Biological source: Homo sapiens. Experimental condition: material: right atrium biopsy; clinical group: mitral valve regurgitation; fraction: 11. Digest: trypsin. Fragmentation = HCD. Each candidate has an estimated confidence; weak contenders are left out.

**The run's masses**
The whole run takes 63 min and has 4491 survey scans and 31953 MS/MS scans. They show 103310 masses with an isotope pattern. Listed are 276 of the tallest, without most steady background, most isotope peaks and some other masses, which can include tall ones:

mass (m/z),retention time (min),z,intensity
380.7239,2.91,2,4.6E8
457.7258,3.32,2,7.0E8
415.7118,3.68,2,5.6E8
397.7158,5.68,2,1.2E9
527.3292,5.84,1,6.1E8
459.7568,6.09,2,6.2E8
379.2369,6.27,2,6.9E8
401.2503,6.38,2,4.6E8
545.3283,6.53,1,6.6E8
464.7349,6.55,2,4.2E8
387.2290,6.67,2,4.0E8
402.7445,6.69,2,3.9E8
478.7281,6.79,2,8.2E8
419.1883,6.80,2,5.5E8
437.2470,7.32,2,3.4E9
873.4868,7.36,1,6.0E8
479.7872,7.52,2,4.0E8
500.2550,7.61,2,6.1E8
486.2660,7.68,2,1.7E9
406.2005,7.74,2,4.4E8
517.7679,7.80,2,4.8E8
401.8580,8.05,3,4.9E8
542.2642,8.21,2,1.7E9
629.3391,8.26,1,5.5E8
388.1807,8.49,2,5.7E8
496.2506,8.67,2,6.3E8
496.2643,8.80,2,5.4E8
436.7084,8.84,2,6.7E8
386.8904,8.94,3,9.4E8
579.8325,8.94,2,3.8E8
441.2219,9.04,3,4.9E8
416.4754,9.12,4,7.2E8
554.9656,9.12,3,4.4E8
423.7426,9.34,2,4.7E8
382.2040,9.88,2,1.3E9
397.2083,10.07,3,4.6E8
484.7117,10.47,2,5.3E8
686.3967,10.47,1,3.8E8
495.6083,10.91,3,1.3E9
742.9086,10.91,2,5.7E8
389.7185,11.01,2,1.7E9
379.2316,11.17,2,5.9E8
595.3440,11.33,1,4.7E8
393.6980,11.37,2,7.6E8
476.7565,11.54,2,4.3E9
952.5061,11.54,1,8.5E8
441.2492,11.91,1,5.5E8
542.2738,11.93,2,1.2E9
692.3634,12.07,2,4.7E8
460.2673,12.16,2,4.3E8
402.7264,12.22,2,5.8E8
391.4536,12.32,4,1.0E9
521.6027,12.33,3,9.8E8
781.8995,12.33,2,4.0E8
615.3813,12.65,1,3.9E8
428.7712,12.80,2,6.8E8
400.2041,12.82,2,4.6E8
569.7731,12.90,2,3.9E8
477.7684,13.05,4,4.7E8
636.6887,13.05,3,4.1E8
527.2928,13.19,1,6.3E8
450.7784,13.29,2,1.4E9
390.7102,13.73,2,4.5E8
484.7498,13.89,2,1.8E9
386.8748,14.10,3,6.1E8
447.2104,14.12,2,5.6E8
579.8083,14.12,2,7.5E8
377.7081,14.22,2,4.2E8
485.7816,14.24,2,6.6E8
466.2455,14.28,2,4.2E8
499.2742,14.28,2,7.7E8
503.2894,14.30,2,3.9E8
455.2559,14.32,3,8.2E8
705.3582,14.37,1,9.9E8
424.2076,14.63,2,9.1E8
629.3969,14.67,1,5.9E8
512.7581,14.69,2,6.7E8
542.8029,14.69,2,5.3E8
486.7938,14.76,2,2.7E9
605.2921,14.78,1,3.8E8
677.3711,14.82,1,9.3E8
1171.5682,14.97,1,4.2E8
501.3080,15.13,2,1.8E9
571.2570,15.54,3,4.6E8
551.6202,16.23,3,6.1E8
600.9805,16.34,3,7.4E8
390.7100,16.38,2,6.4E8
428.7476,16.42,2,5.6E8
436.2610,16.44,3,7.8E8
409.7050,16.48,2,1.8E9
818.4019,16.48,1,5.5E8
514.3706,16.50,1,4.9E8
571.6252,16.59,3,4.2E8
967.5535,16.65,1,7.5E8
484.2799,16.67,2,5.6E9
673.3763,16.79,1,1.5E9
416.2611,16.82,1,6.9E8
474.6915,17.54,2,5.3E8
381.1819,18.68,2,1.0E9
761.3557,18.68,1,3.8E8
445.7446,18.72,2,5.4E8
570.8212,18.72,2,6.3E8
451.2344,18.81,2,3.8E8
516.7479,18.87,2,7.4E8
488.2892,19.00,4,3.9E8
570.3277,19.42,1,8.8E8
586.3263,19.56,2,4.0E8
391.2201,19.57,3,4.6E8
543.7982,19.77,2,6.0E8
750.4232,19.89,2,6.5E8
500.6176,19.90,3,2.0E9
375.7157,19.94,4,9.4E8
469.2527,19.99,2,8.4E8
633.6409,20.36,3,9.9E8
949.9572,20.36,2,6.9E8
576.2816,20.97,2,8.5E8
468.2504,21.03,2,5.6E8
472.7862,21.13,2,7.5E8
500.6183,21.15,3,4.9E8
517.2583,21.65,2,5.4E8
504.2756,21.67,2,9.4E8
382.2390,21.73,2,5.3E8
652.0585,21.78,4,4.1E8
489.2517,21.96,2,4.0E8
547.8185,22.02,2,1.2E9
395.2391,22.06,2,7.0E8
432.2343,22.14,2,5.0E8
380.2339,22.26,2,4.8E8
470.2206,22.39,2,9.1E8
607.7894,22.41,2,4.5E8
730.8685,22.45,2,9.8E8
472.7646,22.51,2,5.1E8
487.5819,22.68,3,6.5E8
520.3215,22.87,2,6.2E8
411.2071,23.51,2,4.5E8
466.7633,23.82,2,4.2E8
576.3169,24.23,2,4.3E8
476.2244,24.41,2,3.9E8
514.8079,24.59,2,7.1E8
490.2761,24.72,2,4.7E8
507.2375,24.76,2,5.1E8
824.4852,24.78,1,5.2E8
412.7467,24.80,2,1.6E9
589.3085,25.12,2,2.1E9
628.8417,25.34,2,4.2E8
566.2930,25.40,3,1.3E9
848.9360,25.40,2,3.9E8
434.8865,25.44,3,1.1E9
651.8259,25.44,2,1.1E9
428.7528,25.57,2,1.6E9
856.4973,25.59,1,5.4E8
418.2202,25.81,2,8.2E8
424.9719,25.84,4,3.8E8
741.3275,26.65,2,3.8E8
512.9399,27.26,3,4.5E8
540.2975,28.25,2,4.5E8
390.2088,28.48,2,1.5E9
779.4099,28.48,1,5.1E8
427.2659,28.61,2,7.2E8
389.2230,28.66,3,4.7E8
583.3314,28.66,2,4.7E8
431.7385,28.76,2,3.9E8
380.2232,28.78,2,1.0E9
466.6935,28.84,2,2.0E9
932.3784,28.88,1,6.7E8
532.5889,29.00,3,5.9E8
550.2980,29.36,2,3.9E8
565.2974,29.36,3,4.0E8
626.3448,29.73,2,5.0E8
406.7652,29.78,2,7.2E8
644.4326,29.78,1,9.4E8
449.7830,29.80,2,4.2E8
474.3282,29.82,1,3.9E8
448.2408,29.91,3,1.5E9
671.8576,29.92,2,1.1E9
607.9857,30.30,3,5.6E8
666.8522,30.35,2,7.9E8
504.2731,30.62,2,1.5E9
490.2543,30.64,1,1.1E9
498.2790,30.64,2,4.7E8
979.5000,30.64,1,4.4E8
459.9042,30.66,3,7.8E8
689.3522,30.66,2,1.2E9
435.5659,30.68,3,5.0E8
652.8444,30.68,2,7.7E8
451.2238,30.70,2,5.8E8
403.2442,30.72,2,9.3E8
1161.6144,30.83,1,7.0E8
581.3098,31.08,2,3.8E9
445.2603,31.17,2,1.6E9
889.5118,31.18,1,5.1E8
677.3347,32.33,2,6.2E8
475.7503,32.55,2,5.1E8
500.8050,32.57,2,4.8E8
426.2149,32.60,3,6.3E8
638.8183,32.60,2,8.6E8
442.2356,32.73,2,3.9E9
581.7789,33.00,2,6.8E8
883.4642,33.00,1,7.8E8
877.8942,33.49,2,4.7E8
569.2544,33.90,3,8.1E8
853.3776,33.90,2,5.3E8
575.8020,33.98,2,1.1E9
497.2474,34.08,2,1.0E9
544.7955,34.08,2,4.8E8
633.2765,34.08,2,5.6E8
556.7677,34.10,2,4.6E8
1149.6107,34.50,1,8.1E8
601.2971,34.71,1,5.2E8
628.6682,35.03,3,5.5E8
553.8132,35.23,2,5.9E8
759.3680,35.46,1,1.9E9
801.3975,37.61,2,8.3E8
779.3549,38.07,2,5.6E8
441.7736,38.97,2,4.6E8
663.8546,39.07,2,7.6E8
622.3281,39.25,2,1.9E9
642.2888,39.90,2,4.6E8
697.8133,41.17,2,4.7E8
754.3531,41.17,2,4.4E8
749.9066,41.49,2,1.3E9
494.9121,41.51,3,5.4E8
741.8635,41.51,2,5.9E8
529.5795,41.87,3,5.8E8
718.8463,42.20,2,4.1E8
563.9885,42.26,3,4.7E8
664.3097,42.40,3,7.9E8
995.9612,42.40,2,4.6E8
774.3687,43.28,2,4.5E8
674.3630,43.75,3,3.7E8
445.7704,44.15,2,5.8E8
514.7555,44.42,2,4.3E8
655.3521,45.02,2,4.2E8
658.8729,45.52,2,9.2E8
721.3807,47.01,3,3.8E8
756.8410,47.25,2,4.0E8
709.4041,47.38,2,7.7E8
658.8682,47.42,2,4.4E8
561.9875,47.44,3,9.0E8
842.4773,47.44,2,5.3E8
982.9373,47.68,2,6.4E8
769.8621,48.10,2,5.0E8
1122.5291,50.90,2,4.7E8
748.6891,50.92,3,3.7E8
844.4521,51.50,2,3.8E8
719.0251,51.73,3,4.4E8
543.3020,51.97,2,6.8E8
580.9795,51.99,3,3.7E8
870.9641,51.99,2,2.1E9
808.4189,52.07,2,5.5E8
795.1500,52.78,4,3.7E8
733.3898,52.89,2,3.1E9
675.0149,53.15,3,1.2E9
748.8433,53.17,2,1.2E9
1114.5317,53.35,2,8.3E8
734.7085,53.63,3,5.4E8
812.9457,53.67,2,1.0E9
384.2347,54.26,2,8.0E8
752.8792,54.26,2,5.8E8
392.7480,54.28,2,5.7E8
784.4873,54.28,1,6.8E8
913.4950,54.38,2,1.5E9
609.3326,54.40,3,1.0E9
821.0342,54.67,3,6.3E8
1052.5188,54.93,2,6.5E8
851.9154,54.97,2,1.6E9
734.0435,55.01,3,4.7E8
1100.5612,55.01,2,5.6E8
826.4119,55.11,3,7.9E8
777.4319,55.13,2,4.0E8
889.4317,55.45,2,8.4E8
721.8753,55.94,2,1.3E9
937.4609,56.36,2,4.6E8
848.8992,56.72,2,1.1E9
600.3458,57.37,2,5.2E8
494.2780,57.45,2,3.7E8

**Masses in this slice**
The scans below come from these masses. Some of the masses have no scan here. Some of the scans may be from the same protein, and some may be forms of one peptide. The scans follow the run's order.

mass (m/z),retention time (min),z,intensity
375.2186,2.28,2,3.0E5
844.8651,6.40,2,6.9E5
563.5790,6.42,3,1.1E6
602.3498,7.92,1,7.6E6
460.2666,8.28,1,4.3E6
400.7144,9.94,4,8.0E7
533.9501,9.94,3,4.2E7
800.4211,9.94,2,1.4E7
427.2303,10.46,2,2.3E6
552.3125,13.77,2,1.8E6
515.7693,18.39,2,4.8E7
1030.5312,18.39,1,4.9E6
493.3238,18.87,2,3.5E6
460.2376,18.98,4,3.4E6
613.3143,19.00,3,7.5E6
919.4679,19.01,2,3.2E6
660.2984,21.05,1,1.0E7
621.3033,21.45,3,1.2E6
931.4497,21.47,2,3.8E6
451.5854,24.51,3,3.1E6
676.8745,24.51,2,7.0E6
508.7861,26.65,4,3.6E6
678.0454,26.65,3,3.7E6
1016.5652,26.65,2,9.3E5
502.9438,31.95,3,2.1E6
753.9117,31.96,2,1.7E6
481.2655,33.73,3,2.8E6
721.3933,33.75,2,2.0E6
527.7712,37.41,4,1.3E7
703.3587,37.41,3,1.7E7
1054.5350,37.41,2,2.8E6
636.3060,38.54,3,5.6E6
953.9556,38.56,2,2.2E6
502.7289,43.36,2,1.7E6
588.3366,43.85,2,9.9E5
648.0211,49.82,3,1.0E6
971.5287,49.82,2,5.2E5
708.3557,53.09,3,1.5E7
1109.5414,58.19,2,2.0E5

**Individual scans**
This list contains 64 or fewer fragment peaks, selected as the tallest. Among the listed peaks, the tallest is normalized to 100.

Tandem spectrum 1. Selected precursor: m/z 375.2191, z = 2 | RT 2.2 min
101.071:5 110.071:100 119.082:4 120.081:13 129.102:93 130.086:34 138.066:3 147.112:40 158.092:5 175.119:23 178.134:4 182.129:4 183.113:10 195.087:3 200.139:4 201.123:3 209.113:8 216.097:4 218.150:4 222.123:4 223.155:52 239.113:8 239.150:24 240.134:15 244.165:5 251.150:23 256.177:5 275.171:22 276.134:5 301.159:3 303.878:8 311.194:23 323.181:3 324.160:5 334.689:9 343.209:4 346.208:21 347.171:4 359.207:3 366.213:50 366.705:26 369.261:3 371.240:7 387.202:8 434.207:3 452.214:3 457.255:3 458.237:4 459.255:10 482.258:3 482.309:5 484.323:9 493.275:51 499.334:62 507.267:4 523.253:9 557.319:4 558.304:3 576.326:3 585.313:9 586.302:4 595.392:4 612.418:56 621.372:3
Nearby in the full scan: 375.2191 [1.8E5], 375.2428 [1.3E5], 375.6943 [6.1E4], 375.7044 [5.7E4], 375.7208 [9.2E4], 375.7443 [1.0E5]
Top candidate: QKFAGAK (prob. 99%)
From: ADP-ribosylation factor GTPase-activating protein 2 (ARFGAP2, Q8N6H7)
Marked peaks: y1-H2O = 129.10; y5 = 493.28; parent-H2O(2+) = 366.21; y1 = 147.11; y1-NH3 = 130.09; parent-NH3(2+) = 366.71; b2-H2O = 239.15; y3 = 275.17; y4 = 346.21; b2-NH3 = 240.13; imm F = 120.08; b6-H2O = 585.31; b3-NH3 = 387.20; a1 = 101.07; int FAG = 276.13; y2-H2O = 200.14; int FAGA = 347.17; y2 = 218.15; b4-NH3 = 458.24; b6-NH3 = 586.30; y6 = 621.37; y2-NH3 = 201.12; b4-H2O = 457.26

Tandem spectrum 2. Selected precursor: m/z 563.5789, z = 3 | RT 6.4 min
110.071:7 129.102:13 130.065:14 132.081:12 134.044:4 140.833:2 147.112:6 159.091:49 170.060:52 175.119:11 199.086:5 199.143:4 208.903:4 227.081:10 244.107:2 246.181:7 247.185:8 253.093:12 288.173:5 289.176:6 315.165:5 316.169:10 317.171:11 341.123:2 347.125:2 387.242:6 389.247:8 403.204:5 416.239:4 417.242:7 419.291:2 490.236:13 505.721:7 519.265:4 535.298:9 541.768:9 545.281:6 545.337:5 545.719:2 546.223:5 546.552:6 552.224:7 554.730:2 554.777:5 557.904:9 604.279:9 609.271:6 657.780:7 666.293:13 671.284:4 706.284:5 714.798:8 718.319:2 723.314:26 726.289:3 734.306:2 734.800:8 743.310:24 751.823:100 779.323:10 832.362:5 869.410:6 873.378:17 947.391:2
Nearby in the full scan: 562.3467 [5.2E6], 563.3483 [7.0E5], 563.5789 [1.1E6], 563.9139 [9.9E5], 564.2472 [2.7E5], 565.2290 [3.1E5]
Top candidate: WGNNNRDNNNSNNR (prob. 99%)
From: Heterogeneous nuclear ribonucleoprotein U-like protein 1 (HNRNPUL1, Q9BUJ2)
Marked peaks: y13(2+) = 751.82; imm W = 159.09; y12(2+) = 723.31; y13-NH3(2+) = 743.31; y11(2+) = 666.29; y4 = 490.24; y1 = 175.12; y5 = 604.28; parent-NH3(3+) = 557.90; y12-NH3(2+) = 714.80; y11-NH3(2+) = 657.78; y10(2+) = 609.27; y3 = 403.20; y7 = 832.36; y6 = 718.32; y8 = 947.39; b2 = 244.11; b3-NH3 = 341.12

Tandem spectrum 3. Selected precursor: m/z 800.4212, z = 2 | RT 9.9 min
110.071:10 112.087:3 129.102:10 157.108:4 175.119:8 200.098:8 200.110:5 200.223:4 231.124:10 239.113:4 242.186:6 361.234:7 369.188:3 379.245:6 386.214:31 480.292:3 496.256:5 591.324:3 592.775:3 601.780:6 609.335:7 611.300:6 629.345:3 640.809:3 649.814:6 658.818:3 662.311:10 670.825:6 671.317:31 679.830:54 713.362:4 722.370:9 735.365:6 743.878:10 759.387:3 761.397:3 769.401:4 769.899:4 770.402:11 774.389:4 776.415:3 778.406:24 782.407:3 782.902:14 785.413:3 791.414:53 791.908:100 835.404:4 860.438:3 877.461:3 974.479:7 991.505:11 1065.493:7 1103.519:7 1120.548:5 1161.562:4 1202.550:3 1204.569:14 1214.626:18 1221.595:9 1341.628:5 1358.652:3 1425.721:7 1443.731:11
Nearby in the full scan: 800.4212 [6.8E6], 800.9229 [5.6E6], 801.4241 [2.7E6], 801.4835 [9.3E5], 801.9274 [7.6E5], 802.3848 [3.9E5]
Top candidate: LKHTENTFSRPGGR (prob. 99%)
From: Caldesmon (CALD1, Q05682)
Marked peaks: parent-NH3(2+) = 791.91; y12(2+) = 679.83; parent-H2O(2+) = 791.41; y12-NH3(2+) = 671.32; y4 = 386.21; b10 = 1214.63; y11-NH3 = 1204.57; y9 = 991.51; y13(2+) = 743.88; imm H = 110.07; y11 = 1221.60; y1 = 175.12; b3-H2O = 361.23; b13 = 1425.72; y9-NH3 = 974.48; b5 = 609.34; y10-NH3 = 1103.52; y12-H2O(2+) = 670.83; b3 = 379.25; b2 = 242.19; y11(2+) = 611.30; y13-NH3(2+) = 735.37; y9(2+) = 496.26; y12-NH3 = 1341.63; y10 = 1120.55; y1-H2O = 157.11; int HT = 239.11; b13(2+) = 713.36; imm R-NH3 = 112.09; b4 = 480.29; y7-NH3 = 759.39; y8 = 877.46; y7 = 776.42; y8-NH3 = 860.44; y12 = 1358.65; b5-H2O = 591.32; y4-NH3 = 369.19; y6 = 629.35

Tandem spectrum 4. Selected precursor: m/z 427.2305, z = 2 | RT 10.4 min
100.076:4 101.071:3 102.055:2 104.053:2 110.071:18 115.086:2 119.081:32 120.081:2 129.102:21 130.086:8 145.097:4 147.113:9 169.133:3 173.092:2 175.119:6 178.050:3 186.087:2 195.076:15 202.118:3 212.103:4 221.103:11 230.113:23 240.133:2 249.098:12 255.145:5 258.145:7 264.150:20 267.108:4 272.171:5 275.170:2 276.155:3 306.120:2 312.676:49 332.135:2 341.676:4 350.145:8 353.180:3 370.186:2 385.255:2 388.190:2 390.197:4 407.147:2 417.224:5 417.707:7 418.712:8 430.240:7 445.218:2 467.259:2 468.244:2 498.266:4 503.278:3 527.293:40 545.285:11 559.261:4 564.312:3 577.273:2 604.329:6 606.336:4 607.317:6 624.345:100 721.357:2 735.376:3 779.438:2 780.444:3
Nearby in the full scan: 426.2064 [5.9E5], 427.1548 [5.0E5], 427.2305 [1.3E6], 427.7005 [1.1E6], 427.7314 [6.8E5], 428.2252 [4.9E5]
Top candidate: TQPPSAPR (prob. 99%)
From: Microtubule-associated serine/threonine-protein kinase 2 (MAST2, Q6P0Q8)
Marked peaks: y6 = 624.35; y6(2+) = 312.68; y5 = 527.29; b2 = 230.11; y5(2+) = 264.15; parent-NH3(2+) = 418.71; y4 = 430.24; y6-NH3 = 607.32; y1 = 175.12; y2-NH3 = 255.15; y2 = 272.17; b2-H2O = 212.10; y6-H2O = 606.34; imm Q = 101.07; int PPSA = 353.18; y7-NH3 = 735.38; a2 = 202.12

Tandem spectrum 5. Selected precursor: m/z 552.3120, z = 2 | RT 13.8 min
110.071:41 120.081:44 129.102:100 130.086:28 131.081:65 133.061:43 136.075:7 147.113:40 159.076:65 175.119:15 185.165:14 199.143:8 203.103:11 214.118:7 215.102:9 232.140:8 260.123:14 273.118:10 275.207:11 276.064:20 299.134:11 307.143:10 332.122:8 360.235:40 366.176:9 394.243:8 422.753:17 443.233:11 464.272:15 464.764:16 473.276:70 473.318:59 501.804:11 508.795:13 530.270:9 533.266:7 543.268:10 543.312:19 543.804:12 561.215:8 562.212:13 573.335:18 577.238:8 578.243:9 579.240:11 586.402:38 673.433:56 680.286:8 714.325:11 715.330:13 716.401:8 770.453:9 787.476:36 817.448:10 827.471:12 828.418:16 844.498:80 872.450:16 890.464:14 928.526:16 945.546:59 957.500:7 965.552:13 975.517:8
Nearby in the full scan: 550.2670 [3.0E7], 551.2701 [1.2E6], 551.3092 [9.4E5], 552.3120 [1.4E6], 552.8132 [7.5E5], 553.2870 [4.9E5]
Top candidate: SATGNSILGRK (prob. 99%)
From: GTPase IMAP family member 4 (GIMAP4, Q9NUV9)
Marked peaks: y1-H2O = 129.10; y8 = 844.50; y9(2+) = 473.28; a2 = 131.08; b2 = 159.08; y4 = 473.32; y9 = 945.55; y6 = 673.43; y1 = 147.11; y3 = 360.24; y5 = 586.40; y7 = 787.48; y1-NH3 = 130.09; y8(2+) = 422.75; y9-NH3 = 928.53; y9-NH3(2+) = 464.76; y9-H2O(2+) = 464.27; b3 = 260.12; y10(2+) = 508.80; y8-NH3 = 827.47; b4-H2O = 299.13; int TGN = 273.12; y7-NH3 = 770.45; y7(2+) = 394.24

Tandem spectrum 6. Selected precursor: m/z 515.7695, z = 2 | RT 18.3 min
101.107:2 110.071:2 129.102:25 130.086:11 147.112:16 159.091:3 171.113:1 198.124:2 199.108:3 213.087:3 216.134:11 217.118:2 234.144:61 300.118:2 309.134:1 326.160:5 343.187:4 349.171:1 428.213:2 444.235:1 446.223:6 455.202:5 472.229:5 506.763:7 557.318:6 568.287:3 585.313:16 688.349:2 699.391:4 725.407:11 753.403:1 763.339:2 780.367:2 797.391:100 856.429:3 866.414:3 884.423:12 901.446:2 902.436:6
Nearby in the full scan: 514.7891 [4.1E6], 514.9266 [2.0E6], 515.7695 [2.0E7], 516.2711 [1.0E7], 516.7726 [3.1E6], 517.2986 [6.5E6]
Top candidate: WRELPDSK (prob. 99%)
From: Transcription factor A, mitochondrial (TFAM, Q00059)
Marked peaks: b6 = 797.39; y2 = 234.14; y1-H2O = 129.10; b4 = 585.31; y1 = 147.11; b7 = 884.42; y2-H2O = 216.13; y1-NH3 = 130.09; parent-H2O(2+) = 506.76; a4 = 557.32; y4 = 446.22; b3 = 472.23; b2-NH3 = 326.16; b3-NH3 = 455.20; b2 = 343.19; imm W = 159.09; a7 = 856.43; b7-H2O = 866.41; b4-NH3 = 568.29; int PD = 213.09; y2-NH3 = 217.12; imm K = 101.11; b6-NH3 = 780.37; y4-H2O = 428.21; int PDS = 300.12; y6 = 688.35; a3 = 444.24; y3 = 349.17

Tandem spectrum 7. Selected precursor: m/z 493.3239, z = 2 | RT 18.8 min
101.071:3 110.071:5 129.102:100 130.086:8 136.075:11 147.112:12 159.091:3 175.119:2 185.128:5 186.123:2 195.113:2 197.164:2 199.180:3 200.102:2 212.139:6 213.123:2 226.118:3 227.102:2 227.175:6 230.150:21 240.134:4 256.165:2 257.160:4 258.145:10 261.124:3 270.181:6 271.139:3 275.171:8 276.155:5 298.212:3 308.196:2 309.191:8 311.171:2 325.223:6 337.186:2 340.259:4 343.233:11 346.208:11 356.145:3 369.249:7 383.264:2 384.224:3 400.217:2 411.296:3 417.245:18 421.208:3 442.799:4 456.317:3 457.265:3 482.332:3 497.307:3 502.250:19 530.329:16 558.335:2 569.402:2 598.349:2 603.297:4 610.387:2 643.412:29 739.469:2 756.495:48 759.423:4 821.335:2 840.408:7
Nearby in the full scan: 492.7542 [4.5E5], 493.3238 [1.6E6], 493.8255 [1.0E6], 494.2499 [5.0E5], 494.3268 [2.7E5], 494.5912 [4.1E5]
Top candidate: TKLLIAAQK (prob. 99%)
From: Erlin-2 (ERLIN2, O94905) (or a close relative)
Marked peaks: y1-H2O = 129.10; y7 = 756.50; y6 = 643.41; b2 = 230.15; y4 = 417.25; y5 = 530.33; y1 = 147.11; b3 = 343.23; y3 = 346.21; y2-NH3 = 258.15; y1-NH3 = 130.09; y2 = 275.17; int LIAA = 369.25; int LL = 227.18; b3-H2O = 325.22; b2-H2O = 212.14; int IA = 185.13; y8(2+) = 442.80; y2-H2O = 257.16; int LLI = 340.26; b4 = 456.32; int LIA = 298.21; imm Q = 101.07; int LLIA = 411.30; int IAAQ = 384.22; int LL-CO = 199.18; int AAQ = 271.14; y4-NH3 = 400.22; b2-NH3 = 213.12; int IAA = 256.17; y7-NH3 = 739.47; int AQ = 200.10; b5 = 569.40

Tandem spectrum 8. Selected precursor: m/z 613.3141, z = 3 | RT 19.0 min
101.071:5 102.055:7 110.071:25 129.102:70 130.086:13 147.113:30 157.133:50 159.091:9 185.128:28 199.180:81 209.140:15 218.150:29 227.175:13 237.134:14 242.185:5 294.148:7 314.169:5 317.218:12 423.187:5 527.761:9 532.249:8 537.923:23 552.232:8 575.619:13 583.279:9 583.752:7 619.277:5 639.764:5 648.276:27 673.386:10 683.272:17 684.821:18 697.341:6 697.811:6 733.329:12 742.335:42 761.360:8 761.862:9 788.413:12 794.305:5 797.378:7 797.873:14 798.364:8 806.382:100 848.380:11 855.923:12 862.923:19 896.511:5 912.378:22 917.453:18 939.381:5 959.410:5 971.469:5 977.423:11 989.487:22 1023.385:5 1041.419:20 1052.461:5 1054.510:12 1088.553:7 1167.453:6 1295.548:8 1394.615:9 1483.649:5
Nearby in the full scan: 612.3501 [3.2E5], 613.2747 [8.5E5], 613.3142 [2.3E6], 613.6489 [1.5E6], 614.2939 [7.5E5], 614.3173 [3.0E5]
Top candidate: IIKDGEQHEDLNEVAK (prob. 99%)
From: Apoptosis-inducing factor 1, mitochondrial (AIFM1, O95831)
Marked peaks: y14(2+) = 806.38; a2 = 199.18; y1-H2O = 129.10; y13(2+) = 742.34; y1 = 147.11; y2 = 218.15; imm H = 110.07; y14(3+) = 537.92; y15(2+) = 862.92; y8 = 917.45; y12(2+) = 684.82; y14-NH3(2+) = 797.87; y1-NH3 = 130.09; y15(3+) = 575.62; b2 = 227.18; y3 = 317.22; y7 = 788.41; y13-H2O(2+) = 733.33; y9 = 1054.51; y6 = 673.39; b13(2+)+i = 761.86; b10(2+) = 583.28; y9(2+) = 527.76; b13(2+) = 761.36; y14-H2O(2+) = 797.38; imm E = 102.06; imm Q = 101.07; y13 = 1483.65; int IK = 242.19

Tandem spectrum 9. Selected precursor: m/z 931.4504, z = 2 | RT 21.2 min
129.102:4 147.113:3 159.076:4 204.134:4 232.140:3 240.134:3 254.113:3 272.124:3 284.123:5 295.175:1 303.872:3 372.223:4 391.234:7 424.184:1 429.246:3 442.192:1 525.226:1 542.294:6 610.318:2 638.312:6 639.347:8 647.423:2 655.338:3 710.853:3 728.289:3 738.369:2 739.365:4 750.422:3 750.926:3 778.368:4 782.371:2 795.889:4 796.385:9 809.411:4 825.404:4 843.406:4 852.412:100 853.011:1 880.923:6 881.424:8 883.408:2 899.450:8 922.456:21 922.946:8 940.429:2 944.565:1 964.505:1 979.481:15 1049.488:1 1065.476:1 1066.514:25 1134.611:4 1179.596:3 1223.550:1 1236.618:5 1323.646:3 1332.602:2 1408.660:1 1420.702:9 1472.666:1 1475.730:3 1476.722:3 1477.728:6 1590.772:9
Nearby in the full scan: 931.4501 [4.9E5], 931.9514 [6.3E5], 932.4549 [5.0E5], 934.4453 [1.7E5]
Top candidate: (pyro)-QKM(ox)PEDGLSDDKKPFK (prob. 90%)
From: Caldesmon (CALD1, Q05682)
Marked peaks: parent-NH3(2+) = 922.95; parent-CH4SO(2+) = 899.45; y3 = 391.23; y1-H2O = 129.10; y10 = 1134.61; y13+i = 1476.72; y13 = 1475.73; b6 = 728.29; b2 = 240.13; y1 = 147.11; y13(2+) = 738.37; y5 = 647.42; y8 = 964.51

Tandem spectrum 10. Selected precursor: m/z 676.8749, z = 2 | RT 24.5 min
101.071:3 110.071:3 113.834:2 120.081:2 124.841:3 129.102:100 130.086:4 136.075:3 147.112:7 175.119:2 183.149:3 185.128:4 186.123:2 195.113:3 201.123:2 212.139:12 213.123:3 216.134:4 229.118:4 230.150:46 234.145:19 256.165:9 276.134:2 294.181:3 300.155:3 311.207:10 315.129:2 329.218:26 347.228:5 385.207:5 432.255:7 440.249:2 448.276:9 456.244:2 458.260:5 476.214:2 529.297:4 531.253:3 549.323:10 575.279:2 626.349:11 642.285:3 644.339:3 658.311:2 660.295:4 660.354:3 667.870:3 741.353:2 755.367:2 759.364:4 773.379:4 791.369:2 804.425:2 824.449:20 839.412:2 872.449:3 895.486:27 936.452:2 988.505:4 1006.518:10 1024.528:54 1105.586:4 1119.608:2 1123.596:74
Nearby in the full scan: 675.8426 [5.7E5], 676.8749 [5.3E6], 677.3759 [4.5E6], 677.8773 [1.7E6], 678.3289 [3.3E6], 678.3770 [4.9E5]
Top candidate: TKVEAFQTTISK (prob. 99%)
From: Proteasome activator complex subunit 2 (PSME2, Q9UL46)
Marked peaks: y1-H2O = 129.10; y10 = 1123.60; y9 = 1024.53; b2 = 230.15; y8 = 895.49; b3 = 329.22; y7 = 824.45; y2 = 234.15; b2-H2O = 212.14; y11(2+) = 626.35; b9 = 1006.52; b3-H2O = 311.21; y5 = 549.32; y4 = 448.28; y1 = 147.11; b4 = 458.26; y3 = 347.23; b5 = 529.30; y2-H2O = 216.13; y1-NH3 = 130.09; b9-H2O = 988.51; int VE = 229.12; y10-H2O = 1105.59; parent-H2O(2+) = 667.87; imm Q = 101.07; y6-NH3 = 660.35; b2-NH3 = 213.12; int VEA = 300.16; int IS = 201.12; b10 = 1119.61; b4-H2O = 440.25; int EAFQ = 476.21; int FQ = 276.13; imm F = 120.08; b7 = 804.43

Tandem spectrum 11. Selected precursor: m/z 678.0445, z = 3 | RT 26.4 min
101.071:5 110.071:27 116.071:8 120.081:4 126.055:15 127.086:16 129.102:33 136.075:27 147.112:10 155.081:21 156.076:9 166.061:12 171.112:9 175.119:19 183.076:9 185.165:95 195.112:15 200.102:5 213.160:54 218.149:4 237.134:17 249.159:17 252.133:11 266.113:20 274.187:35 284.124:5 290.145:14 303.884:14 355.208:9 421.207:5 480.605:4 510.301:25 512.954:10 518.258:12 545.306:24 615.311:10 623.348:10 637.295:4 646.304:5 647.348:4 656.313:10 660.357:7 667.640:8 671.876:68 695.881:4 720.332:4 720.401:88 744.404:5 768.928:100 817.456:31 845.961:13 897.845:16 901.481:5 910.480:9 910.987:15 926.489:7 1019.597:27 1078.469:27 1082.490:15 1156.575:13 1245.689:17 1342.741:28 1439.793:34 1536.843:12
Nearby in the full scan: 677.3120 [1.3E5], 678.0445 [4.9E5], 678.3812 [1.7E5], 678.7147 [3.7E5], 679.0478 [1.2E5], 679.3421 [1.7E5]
Top candidate: LVEGPPPPPEPPKTAVAHAK (prob. 99%)
From: Large ribosomal subunit protein uL22m (MRPL22, Q9NWU5)
Marked peaks: y15(2+) = 768.93; a2 = 185.17; y14(2+) = 720.40; y13(2+) = 671.88; b2 = 213.16; y14 = 1439.79; y1-H2O = 129.10; y16(2+) = 817.46; y13 = 1342.74; y10 = 1019.60; imm H = 110.07; y10(2+) = 510.30; int GP = 155.08; int EGP-H2O = 266.11; y12 = 1245.69; int GP-CO = 127.09; int PP = 195.11; y18(2+)+i = 910.99; y17(2+) = 845.96; y15 = 1536.84; int PPPPE = 518.26; int GPP = 252.13; int PPPPPE = 615.31; y12(2+) = 623.35; y1 = 147.11; y3 = 355.21; int AV = 171.11; y18(2+) = 910.48; int PPPE = 421.21; int EGP = 284.12; y18-H2O(2+) = 901.48; y2 = 218.15

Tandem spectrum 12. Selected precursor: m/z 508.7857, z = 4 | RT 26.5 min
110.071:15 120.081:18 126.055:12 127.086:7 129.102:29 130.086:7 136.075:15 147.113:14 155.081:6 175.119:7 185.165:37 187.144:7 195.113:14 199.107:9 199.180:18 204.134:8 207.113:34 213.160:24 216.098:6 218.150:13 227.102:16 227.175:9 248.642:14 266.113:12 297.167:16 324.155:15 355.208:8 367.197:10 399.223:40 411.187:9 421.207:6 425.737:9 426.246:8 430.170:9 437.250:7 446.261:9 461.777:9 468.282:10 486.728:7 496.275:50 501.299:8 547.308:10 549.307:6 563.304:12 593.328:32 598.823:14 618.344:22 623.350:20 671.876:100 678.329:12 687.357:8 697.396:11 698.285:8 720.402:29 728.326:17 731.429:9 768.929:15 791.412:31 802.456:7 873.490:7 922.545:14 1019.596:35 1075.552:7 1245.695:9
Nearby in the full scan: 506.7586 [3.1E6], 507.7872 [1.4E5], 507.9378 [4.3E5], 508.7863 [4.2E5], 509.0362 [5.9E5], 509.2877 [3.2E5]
The same neutral mass as scan 11, in a different charge state and at about the same time. Recurring here: scan 11's y2, y3, y10, y12, y12(2+), y13(2+), y14(2+) and y15(2+).
Top candidate: LVEGPPPPPEPPKTAVAHAK (prob. 99%)
From: Large ribosomal subunit protein uL22m (MRPL22, Q9NWU5)
Marked peaks: y13(2+) = 671.88; b5 = 496.28; b4 = 399.22; a2 = 185.17; y10 = 1019.60; b6 = 593.33; y1-H2O = 129.10; y14(2+) = 720.40; b2 = 213.16; y12(2+) = 623.35; int PE = 227.10; y15(2+) = 768.93; imm H = 110.07; int PPE = 324.16; y9 = 922.55; int PP = 195.11; y1 = 147.11; y2 = 218.15; y7 = 697.40; a5 = 468.28; y12 = 1245.70; y9(2+) = 461.78; int PE-CO = 199.11; y3 = 355.21; y10-H2O(2+) = 501.30; y4 = 426.25; y1-NH3 = 130.09; int GP-CO = 127.09; int GP = 155.08; int PPPE = 421.21

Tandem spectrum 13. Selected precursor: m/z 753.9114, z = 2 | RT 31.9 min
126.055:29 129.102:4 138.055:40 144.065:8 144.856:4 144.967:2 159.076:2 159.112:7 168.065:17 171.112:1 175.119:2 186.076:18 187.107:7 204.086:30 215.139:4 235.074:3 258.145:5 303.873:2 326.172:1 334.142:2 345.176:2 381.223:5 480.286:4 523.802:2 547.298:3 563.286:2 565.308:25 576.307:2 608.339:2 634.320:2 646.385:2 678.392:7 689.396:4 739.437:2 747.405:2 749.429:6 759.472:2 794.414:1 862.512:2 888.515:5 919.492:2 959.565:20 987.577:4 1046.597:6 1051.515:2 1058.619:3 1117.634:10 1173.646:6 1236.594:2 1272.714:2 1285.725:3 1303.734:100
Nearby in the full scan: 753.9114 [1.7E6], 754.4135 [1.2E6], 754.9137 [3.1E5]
Top candidate: SVASPLALPSPHK with O-linked sugar of composition HexNAc1 (+203.079 Da) (unlocalised) (prob. 90%)
From: Sorbin and SH3 domain-containing protein 1 (SORBS1, Q9BX66)
Marked peaks: Y0 = 1303.73; ox HexNAc fragment = 138.06; ox HexNAc = 204.09; y5 = 565.31; y9 = 959.57; ox HexNAc-H2O = 186.08; ox HexNAc-2H2O = 168.07; y11 = 1117.63; ox HexNAc fragment = 144.07; b2 = 187.11; a2 = 159.11; y6 = 678.39; y7 = 749.43; y10 = 1046.60; y3 = 381.22; b3 = 258.15; y9(2+) = 480.29; y1-H2O = 129.10; y5-H2O = 547.30; y8 = 862.51; b4 = 345.18; y10(2+) = 523.80; b7-H2O = 608.34; int AS = 159.08; b8 = 739.44; int VA = 171.11

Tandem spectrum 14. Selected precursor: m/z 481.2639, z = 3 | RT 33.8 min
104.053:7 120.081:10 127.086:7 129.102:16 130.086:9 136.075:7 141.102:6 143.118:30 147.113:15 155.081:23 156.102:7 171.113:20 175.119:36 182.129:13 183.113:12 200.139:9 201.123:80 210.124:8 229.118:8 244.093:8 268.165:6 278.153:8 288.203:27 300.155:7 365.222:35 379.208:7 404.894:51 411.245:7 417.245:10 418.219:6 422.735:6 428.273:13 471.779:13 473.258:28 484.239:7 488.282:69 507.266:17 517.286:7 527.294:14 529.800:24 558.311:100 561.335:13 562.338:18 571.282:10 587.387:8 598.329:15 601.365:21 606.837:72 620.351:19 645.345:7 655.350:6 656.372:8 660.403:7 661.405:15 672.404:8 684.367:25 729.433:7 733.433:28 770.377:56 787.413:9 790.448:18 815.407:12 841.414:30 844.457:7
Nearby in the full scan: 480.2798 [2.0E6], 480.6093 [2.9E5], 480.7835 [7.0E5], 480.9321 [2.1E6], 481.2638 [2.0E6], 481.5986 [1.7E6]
Top candidate: ERGLAAGDAIAEIR (prob. 99%)
From: Dual specificity protein phosphatase 23 (DUSP23, Q9BVJ7)
Marked peaks: y4 = 488.28; b8 = 770.38; y1 = 175.12; b9 = 841.41; y2 = 288.20; y5 = 601.37; b6 = 598.33; b5 = 527.29; y3 = 417.25; y6 = 672.40; int AGD = 244.09; y8 = 844.46; int DAI = 300.16; b7 = 655.35

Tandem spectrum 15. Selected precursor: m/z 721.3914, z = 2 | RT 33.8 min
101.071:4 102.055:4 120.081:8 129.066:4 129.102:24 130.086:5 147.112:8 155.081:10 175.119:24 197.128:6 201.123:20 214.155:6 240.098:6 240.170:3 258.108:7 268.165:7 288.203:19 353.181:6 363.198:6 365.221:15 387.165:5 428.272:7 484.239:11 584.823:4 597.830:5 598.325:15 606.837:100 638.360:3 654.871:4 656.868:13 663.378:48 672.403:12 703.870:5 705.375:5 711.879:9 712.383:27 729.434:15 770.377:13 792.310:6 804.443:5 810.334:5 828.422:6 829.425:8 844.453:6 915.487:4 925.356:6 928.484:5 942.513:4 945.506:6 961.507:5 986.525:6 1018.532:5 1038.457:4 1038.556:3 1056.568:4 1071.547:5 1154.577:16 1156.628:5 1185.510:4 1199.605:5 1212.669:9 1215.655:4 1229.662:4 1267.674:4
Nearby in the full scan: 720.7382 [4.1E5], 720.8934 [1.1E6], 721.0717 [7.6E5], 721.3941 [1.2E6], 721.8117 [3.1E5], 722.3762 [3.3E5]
The same neutral mass as scan 14, in a different charge state and at about the same time. The peaks in common include that scan's b6, b8, y1, y2, y6 and y8.
Top candidate: ERGLAAGDAIAEIR (prob. 99%)
From: Dual specificity protein phosphatase 23 (DUSP23, Q9BVJ7)
Marked peaks: parent-H2O(2+) = 712.38; y1 = 175.12; y2 = 288.20; b12 = 1154.58; b6 = 598.33; y13(2+) = 656.87; b8 = 770.38; y6 = 672.40; y8 = 844.45; y10 = 986.53; y12 = 1156.63; a1 = 102.06; y9 = 915.49

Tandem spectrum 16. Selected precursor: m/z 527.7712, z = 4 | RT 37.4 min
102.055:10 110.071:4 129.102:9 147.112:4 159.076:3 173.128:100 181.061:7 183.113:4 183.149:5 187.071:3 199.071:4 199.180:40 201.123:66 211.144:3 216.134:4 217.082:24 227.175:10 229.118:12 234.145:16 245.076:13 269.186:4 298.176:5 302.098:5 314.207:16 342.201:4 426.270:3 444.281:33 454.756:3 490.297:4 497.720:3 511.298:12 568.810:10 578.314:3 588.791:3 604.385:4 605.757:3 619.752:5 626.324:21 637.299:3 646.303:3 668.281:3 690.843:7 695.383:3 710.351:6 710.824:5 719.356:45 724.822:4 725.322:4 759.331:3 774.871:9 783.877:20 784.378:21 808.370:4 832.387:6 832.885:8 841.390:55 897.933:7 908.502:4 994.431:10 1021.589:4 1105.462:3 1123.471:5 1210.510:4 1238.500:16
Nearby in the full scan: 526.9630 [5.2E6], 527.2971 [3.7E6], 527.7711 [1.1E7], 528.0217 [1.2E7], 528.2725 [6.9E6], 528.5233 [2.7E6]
Top candidate: SLIIDEGEDDLGRGGHPLSK (prob. 99%)
From: Copper chaperone for superoxide dismutase (CCS, O14618)
Marked peaks: a2 = 173.13; b2 = 201.12; y16(2+) = 841.39; y14(2+) = 719.36; int LI-CO = 199.18; y4 = 444.28; int DE-CO = 217.08; y15(2+)+i = 784.38; y12(2+) = 626.32; y15(2+) = 783.88; y2 = 234.15; b3 = 314.21; int DE = 245.08; int ID = 229.12; y10(2+) = 511.30; y11(2+) = 568.81; imm E = 102.06; int LI = 227.18; y1-H2O = 129.10; y15-H2O(2+) = 774.87; y16-H2O(2+)+i = 832.89; y17(2+) = 897.93; y13(2+) = 690.84; y14-H2O(2+) = 710.35; y16-H2O(2+) = 832.39; int DEG = 302.10; int PLS = 298.18; int PL-CO = 183.15; b2-H2O = 183.11; y1 = 147.11; int IID = 342.20; imm H = 110.07; y9 = 908.50; y10 = 1021.59; y2-H2O = 216.13; int EG = 187.07; y4-H2O = 426.27; y9(2+) = 454.76; int EG-CO = 159.08; y7 = 695.38; int PL = 211.14

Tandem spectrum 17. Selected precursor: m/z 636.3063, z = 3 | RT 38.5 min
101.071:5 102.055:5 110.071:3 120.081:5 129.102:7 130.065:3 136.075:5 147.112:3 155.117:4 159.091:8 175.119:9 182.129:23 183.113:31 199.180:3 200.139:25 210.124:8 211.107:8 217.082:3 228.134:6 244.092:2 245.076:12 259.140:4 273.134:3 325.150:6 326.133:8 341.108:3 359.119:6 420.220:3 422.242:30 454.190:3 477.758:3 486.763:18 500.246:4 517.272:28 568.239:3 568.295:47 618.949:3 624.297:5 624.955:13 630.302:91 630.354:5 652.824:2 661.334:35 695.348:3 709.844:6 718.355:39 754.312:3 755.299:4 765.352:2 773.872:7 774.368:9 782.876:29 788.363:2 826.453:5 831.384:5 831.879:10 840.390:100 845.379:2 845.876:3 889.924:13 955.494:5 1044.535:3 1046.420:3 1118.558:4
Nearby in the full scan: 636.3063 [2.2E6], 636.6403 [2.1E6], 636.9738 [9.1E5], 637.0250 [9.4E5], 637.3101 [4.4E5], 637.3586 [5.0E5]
Top candidate: QVDENWYEGRIPGTSR (prob. 99%)
From: Sorbin and SH3 domain-containing protein 1 (SORBS1, Q9BX66)
Marked peaks: y14(2+) = 840.39; parent-H2O(3+) = 630.30; y10(2+) = 568.30; y12(2+) = 718.36; y11(2+) = 661.33; y8(2+) = 422.24; y13(2+) = 782.88; y5 = 517.27; a2 = 200.14; y9(2+) = 486.76; y15(2+) = 889.92; int DE = 245.08; y14-NH3(2+) = 831.88; y13-NH3(2+) = 774.37; y1 = 175.12; imm W = 159.09; b2-H2O = 210.12; b3-NH3 = 326.13; b2-NH3 = 211.11; y13-H2O(2+) = 773.87; y12-NH3(2+) = 709.84; int DEN = 359.12; b3-H2O = 325.15; b2 = 228.13; y9-NH3 = 955.49; imm Y = 136.08; y6 = 630.35; y8-NH3 = 826.45; imm E = 102.06; y14-H2O(2+) = 831.38; a1 = 101.07; y10-NH3 = 1118.56; y5(2+) = 259.14; b6-NH3 = 755.30; y5-NH3 = 500.25; int DEN-H2O = 341.11; int DE-CO = 217.08; b8-H2O = 1046.42; b4-H2O = 454.19; y4 = 420.22; b5-H2O = 568.24; y9-H2O(2+) = 477.76; b6-H2O = 754.31; y11-NH3(2+) = 652.82; int EN = 244.09

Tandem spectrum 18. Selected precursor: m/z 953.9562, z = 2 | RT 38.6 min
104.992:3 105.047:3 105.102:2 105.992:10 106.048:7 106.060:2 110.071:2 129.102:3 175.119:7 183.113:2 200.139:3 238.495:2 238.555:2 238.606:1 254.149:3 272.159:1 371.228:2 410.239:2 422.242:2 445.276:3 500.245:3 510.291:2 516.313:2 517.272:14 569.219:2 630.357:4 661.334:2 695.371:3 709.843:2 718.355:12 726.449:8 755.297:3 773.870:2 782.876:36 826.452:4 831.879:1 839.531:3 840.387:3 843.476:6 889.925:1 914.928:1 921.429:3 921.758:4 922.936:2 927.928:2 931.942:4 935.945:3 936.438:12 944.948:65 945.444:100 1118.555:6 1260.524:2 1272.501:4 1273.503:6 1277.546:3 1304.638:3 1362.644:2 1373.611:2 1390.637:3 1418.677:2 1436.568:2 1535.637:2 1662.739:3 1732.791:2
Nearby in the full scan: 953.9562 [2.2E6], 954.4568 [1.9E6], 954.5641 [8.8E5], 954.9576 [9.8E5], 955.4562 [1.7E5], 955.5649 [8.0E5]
Same neutral mass as scan 17, in a different charge state and at about the same time. Shared peaks include scan 17's y5, y6, y8(2+), y11(2+), y12(2+), y13(2+), y14(2+) and y15(2+).
Top candidate: QVDENWYEGRIPGTSR (prob. 99%)
From: Sorbin and SH3 domain-containing protein 1 (SORBS1, Q9BX66)
Marked peaks: parent-NH3(2+) = 945.44; parent-H2O(2+) = 944.95; y13(2+) = 782.88; y5 = 517.27; y12(2+) = 718.36; y1 = 175.12; y8 = 843.48; y10-NH3 = 1118.56; y6 = 630.36; y8-NH3 = 826.45; a2 = 200.14; y14(2+) = 840.39; b11 = 1390.64; b10 = 1277.55; y5-NH3 = 500.25; y14-NH3 = 1662.74; b6-NH3 = 755.30; y11-NH3 = 1304.64; y13-H2O(2+) = 773.87; y8(2+) = 422.24; b11-NH3 = 1373.61; b10-NH3 = 1260.52; b5-NH3 = 569.22; a11 = 1362.64; b15 = 1732.79; y11(2+) = 661.33; y12-NH3 = 1418.68; y12-NH3(2+) = 709.84; y14-NH3(2+) = 831.88; y15(2+) = 889.93

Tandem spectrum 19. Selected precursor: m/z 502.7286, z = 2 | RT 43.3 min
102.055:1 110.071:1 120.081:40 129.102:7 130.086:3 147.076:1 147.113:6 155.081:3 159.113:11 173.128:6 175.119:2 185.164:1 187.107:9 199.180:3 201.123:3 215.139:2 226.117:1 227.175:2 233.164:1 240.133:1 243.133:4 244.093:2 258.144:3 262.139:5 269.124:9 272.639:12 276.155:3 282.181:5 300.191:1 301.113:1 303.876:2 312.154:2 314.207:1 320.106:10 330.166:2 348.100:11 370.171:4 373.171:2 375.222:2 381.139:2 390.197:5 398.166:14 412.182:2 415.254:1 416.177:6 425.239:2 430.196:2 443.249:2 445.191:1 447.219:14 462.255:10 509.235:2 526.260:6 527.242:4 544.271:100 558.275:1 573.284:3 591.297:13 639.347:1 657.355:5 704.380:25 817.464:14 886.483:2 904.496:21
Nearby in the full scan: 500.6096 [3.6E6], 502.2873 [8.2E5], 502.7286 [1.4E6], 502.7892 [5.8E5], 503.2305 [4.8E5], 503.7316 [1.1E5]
Top candidate: C(pyrocam)GFLPGNEK (prob. 70%); alternatively another sequence or form (prob. 30%)
From: Proteasome activator complex subunit 2 (PSME2, Q9UL46), if the peptide is right
Marked peaks: y5 = 544.27; imm F = 120.08; int PGNE = 398.17; y4 = 447.22; y5(2+) = 272.64; b3 = 348.10; a3 = 320.11; int PGN = 269.12; y1-H2O = 129.10; y5-H2O = 526.26; y1 = 147.11; y6 = 657.36; y3 = 390.20; y5-NH3 = 527.24; y2-H2O = 258.14; y1-NH3 = 130.09; int PG = 155.08; y2 = 276.16; y3-NH3 = 373.17; int NE = 244.09; y4-NH3 = 430.20; int GNE = 301.11; imm E = 102.06; y6-H2O = 639.35

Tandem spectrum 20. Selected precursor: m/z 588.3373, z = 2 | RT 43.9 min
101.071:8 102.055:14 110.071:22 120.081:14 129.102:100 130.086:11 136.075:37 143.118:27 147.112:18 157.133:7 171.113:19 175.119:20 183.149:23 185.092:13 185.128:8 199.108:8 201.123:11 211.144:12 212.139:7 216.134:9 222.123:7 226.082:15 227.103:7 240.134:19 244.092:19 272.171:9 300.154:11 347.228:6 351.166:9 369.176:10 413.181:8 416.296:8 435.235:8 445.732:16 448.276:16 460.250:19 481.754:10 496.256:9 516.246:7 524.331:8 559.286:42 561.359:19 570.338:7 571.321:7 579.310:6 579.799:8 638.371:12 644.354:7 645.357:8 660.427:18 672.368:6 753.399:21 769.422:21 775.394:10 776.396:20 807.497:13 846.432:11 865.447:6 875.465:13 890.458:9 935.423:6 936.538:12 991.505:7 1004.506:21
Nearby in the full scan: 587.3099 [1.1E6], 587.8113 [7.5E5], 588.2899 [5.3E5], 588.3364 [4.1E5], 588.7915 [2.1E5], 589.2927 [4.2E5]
Top candidate: (pyro)-QKEFVITSLK (prob. 99%)
From: Endoplasmic reticulum transmembrane helix translocase (ATP13A1, Q9HD20)
Marked peaks: y1-H2O = 129.10; b2 = 240.13; y5 = 561.36; y1 = 147.11; y6 = 660.43; y4 = 448.28; imm E = 102.06; imm F = 120.08; y7 = 807.50; y8 = 936.54; y1-NH3 = 130.09; b3 = 369.18; b3-H2O = 351.17; imm Q = 101.07; b2-H2O = 222.12; a2 = 212.14; b4 = 516.25; y3 = 347.23

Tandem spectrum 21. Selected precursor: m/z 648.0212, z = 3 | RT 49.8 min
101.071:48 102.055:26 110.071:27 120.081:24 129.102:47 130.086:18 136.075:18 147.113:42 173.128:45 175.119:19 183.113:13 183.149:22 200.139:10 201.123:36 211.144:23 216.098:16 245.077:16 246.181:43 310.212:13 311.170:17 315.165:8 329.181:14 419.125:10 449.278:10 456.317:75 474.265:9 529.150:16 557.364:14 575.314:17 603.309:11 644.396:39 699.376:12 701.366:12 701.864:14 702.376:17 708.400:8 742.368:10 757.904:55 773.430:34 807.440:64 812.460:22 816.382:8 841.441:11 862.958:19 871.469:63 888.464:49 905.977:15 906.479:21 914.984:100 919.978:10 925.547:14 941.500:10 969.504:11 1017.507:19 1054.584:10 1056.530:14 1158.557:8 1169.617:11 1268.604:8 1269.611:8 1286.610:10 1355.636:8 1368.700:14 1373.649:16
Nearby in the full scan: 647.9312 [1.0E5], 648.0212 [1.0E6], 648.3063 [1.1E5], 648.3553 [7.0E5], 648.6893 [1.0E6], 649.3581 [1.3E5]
Top candidate: LSQVLRDLEDESTPIVK (prob. 99%)
From: Endoplasmic reticulum transmembrane helix translocase (ATP13A1, Q9HD20)
Marked peaks: y16(2+) = 914.98; y4 = 456.32; y14(2+) = 807.44; y15(2+) = 871.47; y13(2+) = 757.90; y8 = 888.46; imm Q = 101.07; y1-H2O = 129.10; a2 = 173.13; y2 = 246.18; y1 = 147.11; y6 = 644.40; b2 = 201.12; imm E = 102.06; int PI = 211.14; b7 = 812.46; int PI-CO = 183.15; y16-NH3(2+) = 906.48; y15-NH3(2+) = 862.96; y9 = 1017.51; y1-NH3 = 130.09; b3-H2O = 311.17; int ED = 245.08; int SQ = 216.10; y16-H2O(2+) = 905.98; b3 = 329.18; y12(2+)+i = 701.86; y5 = 557.36; b8 = 925.55; b2-H2O = 183.11; int PIV = 310.21; y12(2+) = 701.37; b10 = 1169.62; b9 = 1054.58; int SQV = 315.17

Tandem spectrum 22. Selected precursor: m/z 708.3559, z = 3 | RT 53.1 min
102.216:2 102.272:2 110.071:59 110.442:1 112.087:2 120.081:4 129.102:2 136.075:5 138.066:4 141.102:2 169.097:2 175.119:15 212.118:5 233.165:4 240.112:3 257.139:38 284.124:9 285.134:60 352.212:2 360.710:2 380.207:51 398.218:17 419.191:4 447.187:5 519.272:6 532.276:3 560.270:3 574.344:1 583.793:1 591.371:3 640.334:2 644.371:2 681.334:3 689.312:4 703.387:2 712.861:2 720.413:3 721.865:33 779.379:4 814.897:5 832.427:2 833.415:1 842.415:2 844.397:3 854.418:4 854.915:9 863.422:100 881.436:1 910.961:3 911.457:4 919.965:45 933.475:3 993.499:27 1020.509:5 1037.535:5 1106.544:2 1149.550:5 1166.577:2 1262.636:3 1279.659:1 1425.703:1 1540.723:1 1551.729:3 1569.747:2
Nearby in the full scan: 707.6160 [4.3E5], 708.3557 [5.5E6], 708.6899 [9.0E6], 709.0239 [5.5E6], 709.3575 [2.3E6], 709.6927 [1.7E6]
Top candidate: HFIPADYLESTEEFIRR (prob. 99%)
From: Sorbin and SH3 domain-containing protein 1 (SORBS1, Q9BX66)
Marked peaks: y14(2+) = 863.42; b2 = 285.13; imm H = 110.07; b3-H2O = 380.21; y15(2+) = 919.97; a2 = 257.14; y11(2+) = 721.87; y16(2+) = 993.50; b3 = 398.22; y1 = 175.12; int PAD = 284.12; y14-NH3(2+) = 854.92; y8(2+) = 519.27; y9-NH3 = 1149.55; y8-NH3 = 1020.51; int PADY = 447.19; y13(2+) = 814.90; y8 = 1037.54; imm Y = 136.08; y15-NH3(2+) = 911.46; y12(2+) = 779.38; y14-H2O(2+) = 854.42; imm F = 120.08; int PADYLE = 689.31; y5 = 720.41; int PADYL = 560.27; b7 = 844.40; y4 = 591.37; b6 = 681.33; y10-NH3 = 1262.64; y15-H2O(2+) = 910.96; y7-NH3 = 933.48; int PA = 169.10; y9 = 1166.58; y10(2+) = 640.33; imm R-NH3 = 112.09; y5-NH3 = 703.39; y6-NH3 = 832.43; int PA-CO = 141.10; y5(2+) = 360.71; y11-H2O(2+) = 712.86; y11-NH3 = 1425.70; y10 = 1279.66; y9(2+) = 583.79; y4-NH3 = 574.34; y12-NH3 = 1540.72

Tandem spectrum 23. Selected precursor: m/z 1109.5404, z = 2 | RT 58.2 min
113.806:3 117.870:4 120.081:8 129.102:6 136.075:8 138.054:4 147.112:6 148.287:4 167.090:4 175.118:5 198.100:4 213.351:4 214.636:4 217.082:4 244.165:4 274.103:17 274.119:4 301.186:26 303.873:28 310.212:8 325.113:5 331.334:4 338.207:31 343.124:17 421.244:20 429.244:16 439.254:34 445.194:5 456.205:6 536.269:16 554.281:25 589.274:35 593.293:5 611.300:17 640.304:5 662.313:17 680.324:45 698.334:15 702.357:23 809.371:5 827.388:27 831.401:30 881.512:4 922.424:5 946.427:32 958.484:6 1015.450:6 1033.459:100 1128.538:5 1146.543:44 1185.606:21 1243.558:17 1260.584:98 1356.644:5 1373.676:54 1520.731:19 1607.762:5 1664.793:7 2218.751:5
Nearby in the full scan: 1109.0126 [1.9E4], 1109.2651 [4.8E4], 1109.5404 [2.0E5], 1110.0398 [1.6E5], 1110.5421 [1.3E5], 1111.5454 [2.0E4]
Top candidate: (pyro)-QLLTDGSFLNLSDELC(cam)QGPK (prob. 99%)
From: ADAMTS-like protein 3 (ADAMTSL3, P82987)
Marked peaks: y9 = 1033.46; y11 = 1260.58; y12 = 1373.68; b7-H2O = 680.32; y10 = 1146.54; y5 = 589.27; b4 = 439.25; y8 = 946.43; b3 = 338.21; y7 = 831.40; b8-H2O = 827.39; y3 = 301.19; b5 = 554.28; y6 = 702.36; b11 = 1185.61; b4-H2O = 421.24; y13 = 1520.73; b6 = 611.30; int TDG = 274.10; y11-NH3 = 1243.56; b5-H2O = 536.27; y4 = 429.24; b7 = 698.33; a3 = 310.21; imm F = 120.08; y15 = 1664.79; y1-H2O = 129.10; y1 = 147.11; b9 = 958.48; y9-H2O = 1015.45; y14 = 1607.76; y12-NH3 = 1356.64; int LSDE = 445.19; y10-H2O = 1128.54; b6-H2O = 593.29; y2 = 244.17; int TD = 217.08; int LC(cam) = 274.12

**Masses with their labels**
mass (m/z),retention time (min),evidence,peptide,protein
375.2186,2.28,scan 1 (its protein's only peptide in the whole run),QKFAGAK,ARFGAP2 (rests on one peptide)
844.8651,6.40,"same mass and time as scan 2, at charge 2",WGNNNRDNNNSNNR,HNRNPUL1
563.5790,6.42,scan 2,WGNNNRDNNNSNNR,HNRNPUL1
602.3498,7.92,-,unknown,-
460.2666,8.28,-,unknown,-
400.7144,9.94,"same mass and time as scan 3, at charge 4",LKHTENTFSRPGGR,CALD1
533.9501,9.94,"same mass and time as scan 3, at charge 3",LKHTENTFSRPGGR,CALD1
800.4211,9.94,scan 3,LKHTENTFSRPGGR,CALD1
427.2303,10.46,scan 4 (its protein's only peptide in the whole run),TQPPSAPR,MAST2 (rests on one peptide)
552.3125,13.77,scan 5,SATGNSILGRK,GIMAP4
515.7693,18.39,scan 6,WRELPDSK,TFAM
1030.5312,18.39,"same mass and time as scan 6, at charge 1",WRELPDSK,TFAM
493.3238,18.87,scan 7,TKLLIAAQK,ERLIN2 (or a close relative)
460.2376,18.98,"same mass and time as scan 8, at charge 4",IIKDGEQHEDLNEVAK,AIFM1
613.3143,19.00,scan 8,IIKDGEQHEDLNEVAK,AIFM1
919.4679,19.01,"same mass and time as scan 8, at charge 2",IIKDGEQHEDLNEVAK,AIFM1
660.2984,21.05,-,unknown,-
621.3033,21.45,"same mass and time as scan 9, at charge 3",(pyro)-QKM(ox)PEDGLSDDKKPFK,CALD1
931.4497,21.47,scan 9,(pyro)-QKM(ox)PEDGLSDDKKPFK,CALD1
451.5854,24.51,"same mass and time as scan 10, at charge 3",TKVEAFQTTISK,PSME2
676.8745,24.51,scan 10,TKVEAFQTTISK,PSME2
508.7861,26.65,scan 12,LVEGPPPPPEPPKTAVAHAK,MRPL22
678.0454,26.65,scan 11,LVEGPPPPPEPPKTAVAHAK,MRPL22
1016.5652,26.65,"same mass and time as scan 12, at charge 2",LVEGPPPPPEPPKTAVAHAK,MRPL22
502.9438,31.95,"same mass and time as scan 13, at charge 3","SVASPLALPSPHK, carrying O-linked sugar of composition HexNAc1 (+203.079 Da) at an undetermined site",SORBS1
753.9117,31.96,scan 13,SVASPLALPSPHK + O-linked sugar of composition HexNAc1 (+203.079 Da) (site open),SORBS1
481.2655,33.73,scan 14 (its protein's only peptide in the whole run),ERGLAAGDAIAEIR,DUSP23 (rests on one peptide)
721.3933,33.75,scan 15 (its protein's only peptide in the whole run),ERGLAAGDAIAEIR,DUSP23 (rests on one peptide)
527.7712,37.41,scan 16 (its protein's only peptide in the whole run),SLIIDEGEDDLGRGGHPLSK,CCS (rests on one peptide)
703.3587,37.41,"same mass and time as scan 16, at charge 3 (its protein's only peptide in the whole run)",SLIIDEGEDDLGRGGHPLSK,CCS (rests on one peptide)
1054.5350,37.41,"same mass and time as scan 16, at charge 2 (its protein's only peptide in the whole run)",SLIIDEGEDDLGRGGHPLSK,CCS (rests on one peptide)
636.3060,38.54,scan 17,QVDENWYEGRIPGTSR,SORBS1
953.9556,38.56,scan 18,QVDENWYEGRIPGTSR,SORBS1
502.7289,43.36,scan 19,C(pyrocam)GFLPGNEK (uncertain),"PSME2, if the peptide is right"
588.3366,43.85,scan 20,(pyro)-QKEFVITSLK,ATP13A1
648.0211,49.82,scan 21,LSQVLRDLEDESTPIVK,ATP13A1
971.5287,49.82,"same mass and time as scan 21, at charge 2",LSQVLRDLEDESTPIVK,ATP13A1
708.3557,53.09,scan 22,HFIPADYLESTEEFIRR,SORBS1
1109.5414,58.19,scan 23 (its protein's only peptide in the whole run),(pyro)-QLLTDGSFLNLSDELC(cam)QGPK,ADAMTSL3 (rests on one peptide)

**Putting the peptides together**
- Scans 3 and 9: 2 peptides of Caldesmon (CALD1, Q05682). These scans cover residues 503-516 and 620-635 of its 793 residues.
- Scans 13, 17, 18 and 22: 3 peptides of Sorbin and SH3 domain-containing protein 1 (SORBS1, Q9BX66). These scans cover residues 716-732, 899-914 and 1048-1060 of its 1292 residues.
- Scans 20 and 21: 2 peptides of Endoplasmic reticulum transmembrane helix translocase (ATP13A1, Q9HD20). These scans cover residues 844-853 and 934-950 of its 1204 residues.